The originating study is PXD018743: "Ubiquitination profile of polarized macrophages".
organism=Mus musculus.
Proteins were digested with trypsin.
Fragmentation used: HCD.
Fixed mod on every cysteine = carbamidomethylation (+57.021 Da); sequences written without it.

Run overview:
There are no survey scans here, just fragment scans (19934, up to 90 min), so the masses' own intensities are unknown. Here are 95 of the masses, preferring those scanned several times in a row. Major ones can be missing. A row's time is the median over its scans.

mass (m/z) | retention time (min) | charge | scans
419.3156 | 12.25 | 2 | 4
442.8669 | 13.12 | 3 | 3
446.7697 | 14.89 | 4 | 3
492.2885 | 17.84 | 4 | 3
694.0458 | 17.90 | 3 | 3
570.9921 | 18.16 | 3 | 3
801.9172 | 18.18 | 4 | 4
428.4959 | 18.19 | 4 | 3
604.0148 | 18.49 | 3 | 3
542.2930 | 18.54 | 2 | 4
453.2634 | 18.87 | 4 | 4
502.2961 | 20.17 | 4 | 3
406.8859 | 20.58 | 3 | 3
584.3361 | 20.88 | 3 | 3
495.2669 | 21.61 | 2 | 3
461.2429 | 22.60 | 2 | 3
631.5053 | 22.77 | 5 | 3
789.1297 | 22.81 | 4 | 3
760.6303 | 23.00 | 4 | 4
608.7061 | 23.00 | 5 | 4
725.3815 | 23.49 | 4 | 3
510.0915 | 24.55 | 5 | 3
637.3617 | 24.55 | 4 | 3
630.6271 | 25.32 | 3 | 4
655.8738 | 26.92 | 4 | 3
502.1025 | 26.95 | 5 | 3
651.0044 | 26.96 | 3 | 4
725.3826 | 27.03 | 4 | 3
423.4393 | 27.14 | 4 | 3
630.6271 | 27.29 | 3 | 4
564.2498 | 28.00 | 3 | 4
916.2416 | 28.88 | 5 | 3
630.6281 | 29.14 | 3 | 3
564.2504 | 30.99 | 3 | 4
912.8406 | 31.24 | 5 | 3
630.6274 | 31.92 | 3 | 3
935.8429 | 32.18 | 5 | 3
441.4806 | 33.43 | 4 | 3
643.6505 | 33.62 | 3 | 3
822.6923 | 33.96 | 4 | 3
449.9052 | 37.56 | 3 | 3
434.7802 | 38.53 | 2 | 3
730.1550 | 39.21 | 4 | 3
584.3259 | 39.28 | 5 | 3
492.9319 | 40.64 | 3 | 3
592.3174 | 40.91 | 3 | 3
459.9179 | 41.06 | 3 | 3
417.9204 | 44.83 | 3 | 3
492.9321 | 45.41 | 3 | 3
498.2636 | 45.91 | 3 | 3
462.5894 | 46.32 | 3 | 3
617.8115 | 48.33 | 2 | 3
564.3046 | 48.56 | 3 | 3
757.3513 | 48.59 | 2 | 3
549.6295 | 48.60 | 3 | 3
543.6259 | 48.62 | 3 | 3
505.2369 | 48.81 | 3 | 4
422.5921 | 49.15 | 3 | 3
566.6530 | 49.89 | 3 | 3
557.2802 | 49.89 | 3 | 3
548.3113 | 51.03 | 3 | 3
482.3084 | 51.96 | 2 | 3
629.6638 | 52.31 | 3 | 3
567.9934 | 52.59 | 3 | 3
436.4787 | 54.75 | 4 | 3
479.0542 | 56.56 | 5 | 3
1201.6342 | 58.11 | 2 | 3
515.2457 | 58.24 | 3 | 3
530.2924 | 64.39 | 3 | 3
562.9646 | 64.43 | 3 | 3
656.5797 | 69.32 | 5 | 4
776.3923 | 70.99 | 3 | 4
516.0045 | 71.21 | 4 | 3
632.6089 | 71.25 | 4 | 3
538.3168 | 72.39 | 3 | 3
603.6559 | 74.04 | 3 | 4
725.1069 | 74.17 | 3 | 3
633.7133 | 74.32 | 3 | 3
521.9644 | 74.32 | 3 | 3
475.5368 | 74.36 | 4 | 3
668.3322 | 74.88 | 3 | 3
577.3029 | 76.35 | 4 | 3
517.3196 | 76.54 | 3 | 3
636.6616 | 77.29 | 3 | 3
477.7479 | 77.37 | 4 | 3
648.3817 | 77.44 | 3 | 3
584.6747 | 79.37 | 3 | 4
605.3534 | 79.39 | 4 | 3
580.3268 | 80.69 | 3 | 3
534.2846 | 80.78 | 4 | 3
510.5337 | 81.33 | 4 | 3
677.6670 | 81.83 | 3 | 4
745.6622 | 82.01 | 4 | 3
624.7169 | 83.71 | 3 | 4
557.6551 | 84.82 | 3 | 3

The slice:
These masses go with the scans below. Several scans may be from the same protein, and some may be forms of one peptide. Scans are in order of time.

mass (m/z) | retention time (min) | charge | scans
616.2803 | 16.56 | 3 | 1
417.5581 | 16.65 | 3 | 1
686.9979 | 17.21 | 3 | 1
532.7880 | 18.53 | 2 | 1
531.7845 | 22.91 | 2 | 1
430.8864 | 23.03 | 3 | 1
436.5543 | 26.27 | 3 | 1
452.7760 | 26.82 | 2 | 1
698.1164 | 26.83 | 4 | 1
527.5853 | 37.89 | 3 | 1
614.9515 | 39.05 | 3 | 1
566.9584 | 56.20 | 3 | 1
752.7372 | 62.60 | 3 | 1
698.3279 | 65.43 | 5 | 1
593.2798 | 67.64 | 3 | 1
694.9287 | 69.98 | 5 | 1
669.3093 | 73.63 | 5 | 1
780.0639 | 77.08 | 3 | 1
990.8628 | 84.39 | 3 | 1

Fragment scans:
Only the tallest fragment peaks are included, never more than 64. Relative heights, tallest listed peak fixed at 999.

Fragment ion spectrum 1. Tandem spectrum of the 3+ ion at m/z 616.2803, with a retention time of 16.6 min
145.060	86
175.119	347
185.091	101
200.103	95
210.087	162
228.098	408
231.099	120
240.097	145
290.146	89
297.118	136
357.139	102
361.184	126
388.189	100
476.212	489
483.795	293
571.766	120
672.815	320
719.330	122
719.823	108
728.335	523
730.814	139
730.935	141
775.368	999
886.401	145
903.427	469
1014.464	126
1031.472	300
Candidates:
1. GSTEQANQQQGK(gg)DADR, probability 0.99
From: Protein KHNYN (Khnyn, Q80U38)
Annotation:
145.060	b2
175.119	y1
200.103	internal-QA
228.098	b3-H2O
231.099	internal-TE
290.146	y2
357.139	b4-H2O
361.184	y3
388.189	y6(2+)
476.212	y4
571.766	y9-NH3(2+)
672.815	y11(2+)
728.335	y12-NH3(2+)
775.368	y6
886.401	y7-NH3
903.427	y7
1014.464	y8-NH3

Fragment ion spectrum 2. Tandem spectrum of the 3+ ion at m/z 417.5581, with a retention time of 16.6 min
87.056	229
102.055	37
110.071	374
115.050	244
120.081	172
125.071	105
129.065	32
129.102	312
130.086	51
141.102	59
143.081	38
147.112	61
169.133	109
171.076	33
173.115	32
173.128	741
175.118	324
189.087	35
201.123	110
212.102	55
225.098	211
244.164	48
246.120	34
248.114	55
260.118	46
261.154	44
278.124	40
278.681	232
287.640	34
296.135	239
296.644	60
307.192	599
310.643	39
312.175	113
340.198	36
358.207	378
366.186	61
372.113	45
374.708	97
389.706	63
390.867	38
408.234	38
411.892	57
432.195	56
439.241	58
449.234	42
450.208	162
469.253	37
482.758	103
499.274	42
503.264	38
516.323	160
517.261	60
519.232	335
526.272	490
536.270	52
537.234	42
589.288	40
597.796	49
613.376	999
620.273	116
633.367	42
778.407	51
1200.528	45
Candidates:
1. HSAPGSTPVK(gg)R, probability 0.99
From: DNA polymerase epsilon catalytic subunit A (Pole, Q9WVF7)
Annotation:
110.071	immonium H
171.076	internal-ST-H2O
175.118	y1
189.087	internal-ST
225.098	b2
260.118	b6-H2O(2+)
278.124	b3-H2O
296.135	b3
307.192	y4(2+)
310.643	b7-H2O(2+)
432.195	b5-H2O
450.208	b5
516.323	y3
519.232	b6-H2O
537.234	b6
613.376	y4
620.273	b7-H2O

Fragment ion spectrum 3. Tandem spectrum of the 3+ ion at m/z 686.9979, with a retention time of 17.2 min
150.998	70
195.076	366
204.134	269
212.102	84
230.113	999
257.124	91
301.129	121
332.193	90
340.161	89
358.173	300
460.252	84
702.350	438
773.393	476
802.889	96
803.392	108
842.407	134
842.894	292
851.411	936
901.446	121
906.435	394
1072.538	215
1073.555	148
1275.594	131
Candidates:
1. TQQPSK(gg)GSTEQANQQQGK, probability 0.99
From: Protein KHNYN (Khnyn, Q80U38)
Annotation:
204.134	y2
212.102	b2-H2O
230.113	b2
257.124	internal-QQ
332.193	y3
340.161	b3-H2O
358.173	b3
460.252	y4
702.350	y6
773.393	y7
802.889	y14(2+)
803.392	y14(2+) iso1
842.407	y15-H2O(2+)
842.894	y15-NH3(2+)
851.411	y15(2+)
901.446	y8
906.435	y16-H2O(2+)
1275.594	y12

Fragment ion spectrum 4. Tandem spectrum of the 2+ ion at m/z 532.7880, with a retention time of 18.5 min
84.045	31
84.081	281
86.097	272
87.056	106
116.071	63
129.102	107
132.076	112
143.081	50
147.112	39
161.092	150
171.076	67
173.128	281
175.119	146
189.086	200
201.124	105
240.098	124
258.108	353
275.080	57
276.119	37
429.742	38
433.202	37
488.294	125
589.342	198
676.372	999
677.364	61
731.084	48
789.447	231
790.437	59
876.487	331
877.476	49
Candidates:
1. STSISTAK(gg)R, probability 0.99
From: DNA polymerase epsilon catalytic subunit A (Pole, Q9WVF7)
Annotation:
86.097	immonium L/I
161.092	a2
171.076	b2-H2O
173.128	internal-SI-CO
175.119	y1
189.086	b2
201.124	internal-SI
258.108	b3-H2O
276.119	b3
429.742	y7-H2O(2+)
488.294	y3
589.342	y4
676.372	y5
789.447	y6
876.487	y7

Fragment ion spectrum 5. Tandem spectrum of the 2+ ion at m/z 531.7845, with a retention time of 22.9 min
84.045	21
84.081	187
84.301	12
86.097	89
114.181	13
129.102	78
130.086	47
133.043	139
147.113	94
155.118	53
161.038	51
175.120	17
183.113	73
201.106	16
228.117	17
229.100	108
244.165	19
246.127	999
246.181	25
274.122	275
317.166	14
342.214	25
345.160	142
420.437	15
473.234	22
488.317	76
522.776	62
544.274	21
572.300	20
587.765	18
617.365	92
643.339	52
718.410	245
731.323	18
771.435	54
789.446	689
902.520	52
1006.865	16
Candidates:
1. CLATEK(gg)VK, probability 0.99
From: Ubiquitin carboxyl-terminal hydrolase 5 (Usp5, P56399)
Annotation:
84.045	immonium E-H2O
84.081	immonium K-NH3
86.097	immonium L/I
129.102	y1-H2O
130.086	y1-NH3
133.043	a1
147.113	y1
246.127	a2
246.181	y2
274.122	b2
317.166	a3
342.214	internal-K(gg)V
345.160	b3
473.234	internal-TEK(gg)
488.317	y3
522.776	parent-H2O(2+)
544.274	internal-ATEK(gg)
572.300	internal-TEK(gg)V
617.365	y4
718.410	y5
771.435	y6-H2O
789.446	y6

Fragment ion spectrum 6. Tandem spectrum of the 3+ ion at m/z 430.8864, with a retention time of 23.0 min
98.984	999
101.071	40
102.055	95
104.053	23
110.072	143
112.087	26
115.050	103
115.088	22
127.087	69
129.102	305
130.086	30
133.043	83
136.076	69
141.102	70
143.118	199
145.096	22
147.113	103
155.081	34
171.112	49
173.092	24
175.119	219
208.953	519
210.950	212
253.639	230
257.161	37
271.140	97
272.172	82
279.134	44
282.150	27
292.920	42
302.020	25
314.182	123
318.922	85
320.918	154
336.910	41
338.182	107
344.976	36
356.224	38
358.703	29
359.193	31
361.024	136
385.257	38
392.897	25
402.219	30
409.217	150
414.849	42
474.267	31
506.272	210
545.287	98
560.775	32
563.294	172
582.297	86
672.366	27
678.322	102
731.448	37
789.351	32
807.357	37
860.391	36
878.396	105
Candidates:
1. VAK(gg)AEDGPAYR, probability 0.99
From: DNA polymerase epsilon catalytic subunit A (Pole, Q9WVF7)
Annotation:
102.055	immonium E
112.087	immonium R-NH3
136.076	immonium Y
143.118	a2
171.112	b2
175.119	y1
253.639	y4(2+)
282.150	y5(2+)
338.182	y2
385.257	a3
409.217	y3
506.272	y4
560.775	y9(2+)
563.294	y5
678.322	y6
789.351	y7-H2O
807.357	y7
860.391	y8-H2O
878.396	y8

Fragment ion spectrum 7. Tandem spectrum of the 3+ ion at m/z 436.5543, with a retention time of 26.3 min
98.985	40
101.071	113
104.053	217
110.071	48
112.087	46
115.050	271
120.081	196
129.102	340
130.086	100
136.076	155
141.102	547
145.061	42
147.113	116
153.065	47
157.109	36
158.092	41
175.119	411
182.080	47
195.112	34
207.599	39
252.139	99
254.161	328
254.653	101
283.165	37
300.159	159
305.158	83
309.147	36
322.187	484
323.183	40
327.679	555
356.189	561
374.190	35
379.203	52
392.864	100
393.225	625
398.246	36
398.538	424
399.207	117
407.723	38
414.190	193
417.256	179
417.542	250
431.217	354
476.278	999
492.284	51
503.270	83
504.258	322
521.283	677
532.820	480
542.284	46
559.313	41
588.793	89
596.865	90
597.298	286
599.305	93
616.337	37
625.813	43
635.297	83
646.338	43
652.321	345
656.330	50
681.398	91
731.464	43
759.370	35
Candidates:
1. RPCK(gg)MQAFR, probability 0.99
From: Interleukin-1 receptor antagonist protein (Il1rn, P25085)
Annotation:
101.071	immonium Q
104.053	immonium M
112.087	immonium R-NH3
120.081	immonium F
157.109	y1-H2O
158.092	y1-NH3
175.119	y1
207.599	b3(2+)
254.161	b2
305.158	y2-NH3
322.187	y2
393.225	y3
414.190	b3
503.270	y4-H2O
504.258	y4-NH3
521.283	y4
635.297	y5-NH3
652.321	y5
656.330	b4

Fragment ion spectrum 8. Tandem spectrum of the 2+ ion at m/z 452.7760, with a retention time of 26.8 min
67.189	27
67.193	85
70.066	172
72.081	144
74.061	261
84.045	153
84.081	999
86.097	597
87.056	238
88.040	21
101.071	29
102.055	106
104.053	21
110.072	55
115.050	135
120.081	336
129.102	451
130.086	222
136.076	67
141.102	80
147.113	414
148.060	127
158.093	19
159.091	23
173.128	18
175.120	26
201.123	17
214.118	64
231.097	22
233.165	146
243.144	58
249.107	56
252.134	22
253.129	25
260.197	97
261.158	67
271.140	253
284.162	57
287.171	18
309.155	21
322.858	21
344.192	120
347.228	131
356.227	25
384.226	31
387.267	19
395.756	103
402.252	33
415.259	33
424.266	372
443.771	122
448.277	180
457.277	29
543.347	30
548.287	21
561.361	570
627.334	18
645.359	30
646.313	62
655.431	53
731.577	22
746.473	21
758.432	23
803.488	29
Candidates:
1. TK(gg)LTSLK, probability 0.99
From: DNA polymerase epsilon catalytic subunit A (Pole, Q9WVF7)
Annotation:
74.061	a1
84.081	immonium K-NH3
86.097	immonium L/I
129.102	y1-H2O
130.086	y1-NH3
147.113	y1
260.197	y2
344.192	b2
347.228	y3
402.252	y6(2+)
443.771	parent-H2O(2+)
448.277	y4
457.277	b3
543.347	y5-H2O
561.361	y5
645.359	b5
758.432	b6

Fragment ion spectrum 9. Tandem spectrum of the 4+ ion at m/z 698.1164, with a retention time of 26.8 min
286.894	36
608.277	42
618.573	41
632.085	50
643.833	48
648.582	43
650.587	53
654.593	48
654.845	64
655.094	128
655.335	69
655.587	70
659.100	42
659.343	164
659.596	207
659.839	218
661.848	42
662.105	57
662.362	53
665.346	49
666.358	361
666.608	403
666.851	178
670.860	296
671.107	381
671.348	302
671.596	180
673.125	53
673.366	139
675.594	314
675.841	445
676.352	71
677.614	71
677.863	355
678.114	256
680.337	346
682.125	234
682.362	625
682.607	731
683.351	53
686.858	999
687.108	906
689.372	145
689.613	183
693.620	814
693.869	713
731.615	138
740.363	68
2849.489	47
Candidates: no peptide assigned

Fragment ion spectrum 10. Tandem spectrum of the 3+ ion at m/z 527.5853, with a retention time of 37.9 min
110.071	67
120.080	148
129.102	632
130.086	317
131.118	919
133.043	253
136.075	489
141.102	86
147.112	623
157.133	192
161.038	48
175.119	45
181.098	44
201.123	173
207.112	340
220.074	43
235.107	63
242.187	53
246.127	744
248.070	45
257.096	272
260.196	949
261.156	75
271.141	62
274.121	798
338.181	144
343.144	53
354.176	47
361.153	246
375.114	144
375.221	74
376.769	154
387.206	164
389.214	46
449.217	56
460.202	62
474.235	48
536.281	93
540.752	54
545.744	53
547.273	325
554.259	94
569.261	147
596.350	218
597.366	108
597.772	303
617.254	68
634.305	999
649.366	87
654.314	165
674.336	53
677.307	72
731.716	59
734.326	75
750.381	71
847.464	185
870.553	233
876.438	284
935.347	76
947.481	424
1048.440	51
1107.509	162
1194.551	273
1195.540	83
Candidates:
1. LCLSCAK(gg)SGDDIK, probability 0.99
From: Interleukin-1 receptor antagonist protein (Il1rn, P25085)
Annotation:
129.102	y1-H2O
130.086	y1-NH3
133.043	immonium C(cam)
147.112	y1
201.123	internal-LS
220.074	internal-SC-CO
242.187	y2-H2O
246.127	a2
248.070	internal-SC
260.196	y2
274.121	b2
343.144	internal-CLS-H2O
361.153	internal-CLS
375.114	internal-SGDD
375.221	y3
387.206	b3
474.235	b4
545.744	y9-NH3(2+)
547.273	y5
554.259	y9(2+)
597.772	y10(2+)
634.305	y6
654.314	y11(2+)
734.326	y12(2+)
876.438	y7
947.481	y8
1107.509	y9
1194.551	y10

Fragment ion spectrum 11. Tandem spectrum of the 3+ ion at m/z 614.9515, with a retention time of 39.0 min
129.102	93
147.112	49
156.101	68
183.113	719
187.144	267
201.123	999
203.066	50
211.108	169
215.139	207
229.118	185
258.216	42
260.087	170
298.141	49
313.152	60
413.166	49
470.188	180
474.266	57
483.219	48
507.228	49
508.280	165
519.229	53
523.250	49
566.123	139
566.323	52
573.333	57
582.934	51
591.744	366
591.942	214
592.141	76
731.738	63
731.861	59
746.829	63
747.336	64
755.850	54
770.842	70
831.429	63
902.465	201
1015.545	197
Candidates: no reliable match

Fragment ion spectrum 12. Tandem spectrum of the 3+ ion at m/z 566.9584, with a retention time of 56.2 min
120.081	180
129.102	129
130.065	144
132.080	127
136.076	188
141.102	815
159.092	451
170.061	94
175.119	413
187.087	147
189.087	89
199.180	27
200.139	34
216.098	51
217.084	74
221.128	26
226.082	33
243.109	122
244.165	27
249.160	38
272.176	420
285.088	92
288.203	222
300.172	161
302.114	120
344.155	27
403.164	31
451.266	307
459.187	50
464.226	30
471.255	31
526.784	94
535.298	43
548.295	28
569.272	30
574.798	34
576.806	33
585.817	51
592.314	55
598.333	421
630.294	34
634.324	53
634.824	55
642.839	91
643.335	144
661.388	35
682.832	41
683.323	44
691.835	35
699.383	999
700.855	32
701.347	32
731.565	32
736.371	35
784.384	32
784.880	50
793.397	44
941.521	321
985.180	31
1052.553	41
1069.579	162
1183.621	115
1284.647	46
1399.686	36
Candidates:
1. IWDTNQK(gg)TFYLR, probability 0.99
From: Interleukin-1 receptor antagonist protein (Il1rn, P25085)
Annotation:
120.081	immonium F
136.076	immonium Y
159.092	immonium W
175.119	y1
189.087	internal-DT-CO
216.098	internal-TN
217.084	internal-DT
243.109	internal-NQ
272.176	a2
288.203	y2
300.172	b2
302.114	internal-WD
344.155	internal-TNQ
403.164	internal-WDT
451.266	y3
459.187	internal-DTNQ
526.784	y7-NH3(2+)
535.298	y7(2+)
592.314	y8(2+)
598.333	y4
630.294	b5
634.324	y9-NH3(2+)
634.824	y9-NH3(2+) iso1
642.839	y9(2+)
691.835	y10-NH3(2+)
699.383	y5
784.384	y11-H2O(2+)
784.880	y11-NH3(2+)
793.397	y11(2+)
941.521	y6
1052.553	y7-NH3
1069.579	y7
1183.621	y8
1399.686	y10

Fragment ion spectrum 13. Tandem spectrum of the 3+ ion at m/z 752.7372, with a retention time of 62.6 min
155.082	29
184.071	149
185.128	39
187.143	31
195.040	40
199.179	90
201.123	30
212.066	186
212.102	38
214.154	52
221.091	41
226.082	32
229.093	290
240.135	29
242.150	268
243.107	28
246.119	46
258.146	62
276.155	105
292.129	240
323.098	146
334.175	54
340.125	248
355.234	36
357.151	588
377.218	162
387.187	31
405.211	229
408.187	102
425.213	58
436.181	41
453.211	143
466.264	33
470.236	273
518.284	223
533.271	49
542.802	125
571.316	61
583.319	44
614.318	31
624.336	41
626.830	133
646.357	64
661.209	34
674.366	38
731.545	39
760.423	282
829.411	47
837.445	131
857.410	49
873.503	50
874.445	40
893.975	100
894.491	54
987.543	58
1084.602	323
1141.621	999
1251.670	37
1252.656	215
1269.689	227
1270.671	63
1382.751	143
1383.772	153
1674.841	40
Candidates:
1. NNQLIAGYLQGPNIK(gg)LEEK, probability 0.99
From: Interleukin-1 receptor antagonist protein (Il1rn, P25085)
Annotation:
155.082	internal-GP
185.128	internal-IA
212.066	b2-NH3
212.102	internal-PN
214.154	internal-QL-CO
221.091	internal-GY
229.093	b2
242.150	internal-QL
243.107	internal-NQ
258.146	y2-H2O
276.155	y2
292.129	internal-AGY
334.175	internal-GYL
340.125	b3-NH3
355.234	internal-QLI
357.151	b3
387.187	y3-H2O
405.211	internal-YLQ
453.211	b4-NH3
470.236	b4
518.284	y4
542.802	y8(2+)
571.316	y9(2+)
583.319	b5
614.318	internal-K(gg)LEE
626.830	y10-NH3(2+)
760.423	y5
837.445	y14(2+)
857.410	b8-NH3
873.503	y6
874.445	b8
893.975	y15(2+)
1084.602	y8
1141.621	y9
1269.689	y10
1382.751	y11

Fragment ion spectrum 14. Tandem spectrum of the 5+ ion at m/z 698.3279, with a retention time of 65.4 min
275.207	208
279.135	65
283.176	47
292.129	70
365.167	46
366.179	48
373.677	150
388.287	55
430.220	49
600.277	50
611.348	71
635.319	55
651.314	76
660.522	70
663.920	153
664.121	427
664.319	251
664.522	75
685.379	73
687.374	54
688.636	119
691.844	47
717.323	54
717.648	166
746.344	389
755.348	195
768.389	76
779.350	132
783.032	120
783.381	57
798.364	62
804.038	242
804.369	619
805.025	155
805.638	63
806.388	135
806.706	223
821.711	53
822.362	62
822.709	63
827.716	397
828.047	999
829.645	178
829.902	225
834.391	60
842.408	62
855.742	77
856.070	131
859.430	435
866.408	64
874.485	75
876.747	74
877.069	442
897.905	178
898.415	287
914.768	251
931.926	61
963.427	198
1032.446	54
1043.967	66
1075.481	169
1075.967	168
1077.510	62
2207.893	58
Candidates:
1. DGPGKYQLFAFISHMGTSTM(ox)CGHYVCHIKK isolated at M+1, probability 0.85
From: Ubiquitin carboxyl-terminal hydrolase 5 (Usp5, P56399)
Annotation:
275.207	y2
283.176	internal-PGK
365.167	b7-NH3(2+)
366.179	internal-FAF
373.677	b7(2+)
388.287	y3
430.220	b8(2+)
600.277	b6-H2O
651.314	y10(2+)
685.379	y5
717.323	y18(3+)
746.344	b7
804.038	y20(3+)
804.369	y20(3+) iso1
827.716	y21(3+)
828.047	y21(3+) iso1
842.408	b8-NH3
859.430	b8
866.408	b16-H2O(2+)
876.747	y22(3+)
897.905	y15(2+)
963.427	y16(2+)
1075.481	y18(2+)

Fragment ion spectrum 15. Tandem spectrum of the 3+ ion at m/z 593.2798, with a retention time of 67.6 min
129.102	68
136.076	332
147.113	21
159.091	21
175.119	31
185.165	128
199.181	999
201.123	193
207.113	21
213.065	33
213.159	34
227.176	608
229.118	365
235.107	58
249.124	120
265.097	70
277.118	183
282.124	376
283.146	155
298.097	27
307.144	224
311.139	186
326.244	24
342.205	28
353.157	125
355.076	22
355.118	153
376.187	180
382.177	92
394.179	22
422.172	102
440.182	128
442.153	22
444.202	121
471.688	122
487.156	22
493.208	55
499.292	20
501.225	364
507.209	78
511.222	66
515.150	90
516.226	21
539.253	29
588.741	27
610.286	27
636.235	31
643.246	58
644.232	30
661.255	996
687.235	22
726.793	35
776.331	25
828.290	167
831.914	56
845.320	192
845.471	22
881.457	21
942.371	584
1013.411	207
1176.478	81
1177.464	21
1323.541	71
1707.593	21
Candidates: unidentified

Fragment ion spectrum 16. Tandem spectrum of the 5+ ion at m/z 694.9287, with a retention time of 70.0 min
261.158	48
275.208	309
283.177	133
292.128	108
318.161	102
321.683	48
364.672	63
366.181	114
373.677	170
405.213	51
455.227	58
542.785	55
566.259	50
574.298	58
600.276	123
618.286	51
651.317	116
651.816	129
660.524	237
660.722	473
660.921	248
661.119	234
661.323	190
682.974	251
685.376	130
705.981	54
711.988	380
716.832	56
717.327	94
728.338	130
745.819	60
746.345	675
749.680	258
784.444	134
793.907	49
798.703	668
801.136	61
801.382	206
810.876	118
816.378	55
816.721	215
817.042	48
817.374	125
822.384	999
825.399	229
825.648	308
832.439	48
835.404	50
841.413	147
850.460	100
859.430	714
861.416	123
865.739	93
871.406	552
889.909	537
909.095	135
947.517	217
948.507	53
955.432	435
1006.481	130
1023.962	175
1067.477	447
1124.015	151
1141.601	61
Candidates:
1. DGPGKYQLFAFISHMGTSTMCGHYVCHIKK, probability 0.99
From: Ubiquitin carboxyl-terminal hydrolase 5 (Usp5, P56399)
Annotation:
261.158	internal-LF
275.208	y2
283.177	internal-PGK
292.128	internal-YQ
364.672	b7-H2O(2+)
366.181	internal-FAF
373.677	b7(2+)
405.213	internal-YQL
455.227	b5
542.785	y8(2+)
574.298	internal-PGKYQ
600.276	b6-H2O
618.286	b6
651.317	y10(2+)
651.816	y10(2+) iso1
660.524	y28(5+)
660.722	y28(5+) iso1
660.921	y28(5+) iso2
661.119	y28(5+) iso3
682.974	y17(3+)
685.376	y5
711.988	y18(3+)
716.832	y11(2+)
728.338	b7-H2O
746.345	b7
749.680	y19(3+)
784.444	y6
798.703	y20(3+)
810.876	y13(2+)
822.384	y21(3+)
841.413	b8-H2O
859.430	b8
871.406	y22(3+)
889.909	y15(2+)
909.095	y23(3+)
947.517	y7
955.432	y16(2+)
1023.962	y17(2+)
1067.477	y18(2+)
1124.015	y19(2+)
1141.601	y9

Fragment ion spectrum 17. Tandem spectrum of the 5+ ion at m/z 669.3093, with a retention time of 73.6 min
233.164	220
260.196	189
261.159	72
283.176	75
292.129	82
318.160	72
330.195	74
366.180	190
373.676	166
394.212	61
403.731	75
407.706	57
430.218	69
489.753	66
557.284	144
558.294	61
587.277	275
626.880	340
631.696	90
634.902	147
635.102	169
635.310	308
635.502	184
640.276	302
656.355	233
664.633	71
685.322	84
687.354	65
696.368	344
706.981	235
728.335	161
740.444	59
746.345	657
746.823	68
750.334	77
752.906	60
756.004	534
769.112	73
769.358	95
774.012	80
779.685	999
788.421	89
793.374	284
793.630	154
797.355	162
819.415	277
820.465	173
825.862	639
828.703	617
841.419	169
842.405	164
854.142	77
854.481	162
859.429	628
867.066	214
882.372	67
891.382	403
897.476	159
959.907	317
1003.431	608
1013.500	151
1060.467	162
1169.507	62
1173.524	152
Against scan 16, the neutral mass is about 128.10 Da lighter. Recurring here: that scan's b7, b7(2+) and b8. Moved by the same mass, divided by the ion's charge: scan 16's y5 to 557.284 (y4 here), y6 to 656.355 (y5 here), y7 to 819.415 (y6 here), y9 to 1013.500 (y8 here), y13(2+) to 746.823 (y12(2+) here).
Candidates:
1. DGPGKYQLFAFISHMGTSTMCGHYVCHIK, probability 0.99
From: Ubiquitin carboxyl-terminal hydrolase 5 (Usp5, P56399)
Annotation:
233.164	internal-LF-CO
260.196	y2
261.159	internal-LF
283.176	internal-PGK
292.129	internal-YQ
366.180	internal-FAF
373.676	b7(2+)
430.218	b8(2+)
557.284	y4
634.902	y27(5+)
635.102	y27(5+) iso1
640.276	y16(3+)
656.355	y5
706.981	y18(3+)
728.335	b7-H2O
746.345	b7
746.823	y12(2+)
756.004	y19(3+)
779.685	y20(3+)
797.355	y13(2+)
819.415	y6
825.862	y14(2+)
828.703	y21(3+)
841.419	b8-H2O
842.405	b8-NH3
859.429	b8
882.372	y15-H2O(2+)
891.382	y15(2+)
959.907	y16(2+)
1003.431	y17(2+)
1013.500	y8
1173.524	y9

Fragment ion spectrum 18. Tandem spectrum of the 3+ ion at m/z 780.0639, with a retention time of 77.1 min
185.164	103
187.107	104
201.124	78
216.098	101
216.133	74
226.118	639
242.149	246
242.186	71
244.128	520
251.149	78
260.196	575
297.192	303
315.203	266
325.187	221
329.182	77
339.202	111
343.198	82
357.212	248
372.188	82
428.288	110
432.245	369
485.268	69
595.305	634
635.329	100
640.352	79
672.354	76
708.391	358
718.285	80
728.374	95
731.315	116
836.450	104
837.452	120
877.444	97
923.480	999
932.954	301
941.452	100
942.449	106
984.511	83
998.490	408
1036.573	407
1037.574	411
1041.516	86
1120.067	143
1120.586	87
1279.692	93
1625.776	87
Candidates: no peptide assigned

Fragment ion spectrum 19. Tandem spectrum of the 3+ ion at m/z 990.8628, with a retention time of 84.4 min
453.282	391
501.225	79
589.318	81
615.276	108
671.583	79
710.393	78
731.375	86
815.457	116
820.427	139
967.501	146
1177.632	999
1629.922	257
Candidates:
1. IGEWELIQESGVPLK(gg)PLFGPGYTGIR, probability 0.60
From: Ubiquitin carboxyl-terminal hydrolase 5 (Usp5, P56399), if the peptide is right
Annotation:
453.282	internal-PLK(gg)
589.318	y11(2+)
615.276	b5
710.393	y12(2+)
815.457	y14(2+)
820.427	y8
967.501	y9
1177.632	y11
1629.922	y14

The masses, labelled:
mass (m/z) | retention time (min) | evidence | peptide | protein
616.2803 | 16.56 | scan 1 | GSTEQANQQQGK(gg)DADR | Khnyn
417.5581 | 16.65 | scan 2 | HSAPGSTPVK(gg)R | Pole
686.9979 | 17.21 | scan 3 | TQQPSK(gg)GSTEQANQQQGK | Khnyn
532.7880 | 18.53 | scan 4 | STSISTAK(gg)R | Pole
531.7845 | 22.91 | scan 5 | CLATEK(gg)VK | Usp5
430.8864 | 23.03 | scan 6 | VAK(gg)AEDGPAYR | Pole
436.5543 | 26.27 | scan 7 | RPCK(gg)MQAFR | Il1rn
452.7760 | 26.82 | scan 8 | TK(gg)LTSLK | Pole
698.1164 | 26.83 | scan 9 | unassigned | -
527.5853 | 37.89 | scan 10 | LCLSCAK(gg)SGDDIK | Il1rn
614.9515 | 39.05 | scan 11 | unassigned | -
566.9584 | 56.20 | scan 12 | IWDTNQK(gg)TFYLR | Il1rn
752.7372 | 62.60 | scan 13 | NNQLIAGYLQGPNIK(gg)LEEK | Il1rn
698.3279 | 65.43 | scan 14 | DGPGKYQLFAFISHMGTSTM(ox)CGHYVCHIKK isolated at M+1 | Usp5
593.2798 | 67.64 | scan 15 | unassigned | -
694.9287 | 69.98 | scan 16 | DGPGKYQLFAFISHMGTSTMCGHYVCHIKK | Usp5
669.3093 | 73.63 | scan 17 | DGPGKYQLFAFISHMGTSTMCGHYVCHIK | Usp5
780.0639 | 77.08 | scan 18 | unassigned | -
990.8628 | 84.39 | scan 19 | IGEWELIQESGVPLK(gg)PLFGPGYTGIR (uncertain) | Usp5, if the peptide is right

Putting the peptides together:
- Scans 1 and 3: 2 peptides of Protein KHNYN (Khnyn, Q80U38). These scans cover residues 596-617 of its 671 residues.
- Scans 2, 4, 6 and 8: 4 peptides of DNA polymerase epsilon catalytic subunit A (Pole, Q9WVF7). These scans cover residues 605-611, 1051-1059, 1371-1381 and 2014-2024 of its 2283 residues.
- Scans 5, 14, 16 and 17: 3 peptides of Ubiquitin carboxyl-terminal hydrolase 5 (Usp5, P56399). These scans cover residues 471-478 and 796-825 of its 858 residues. Scan 19 may belong here too.
- Scans 7, 10, 12 and 13: 4 peptides of Interleukin-1 receptor antagonist protein (Il1rn, P25085). These scans cover residues 32-71 and 91-103 of its 178 residues.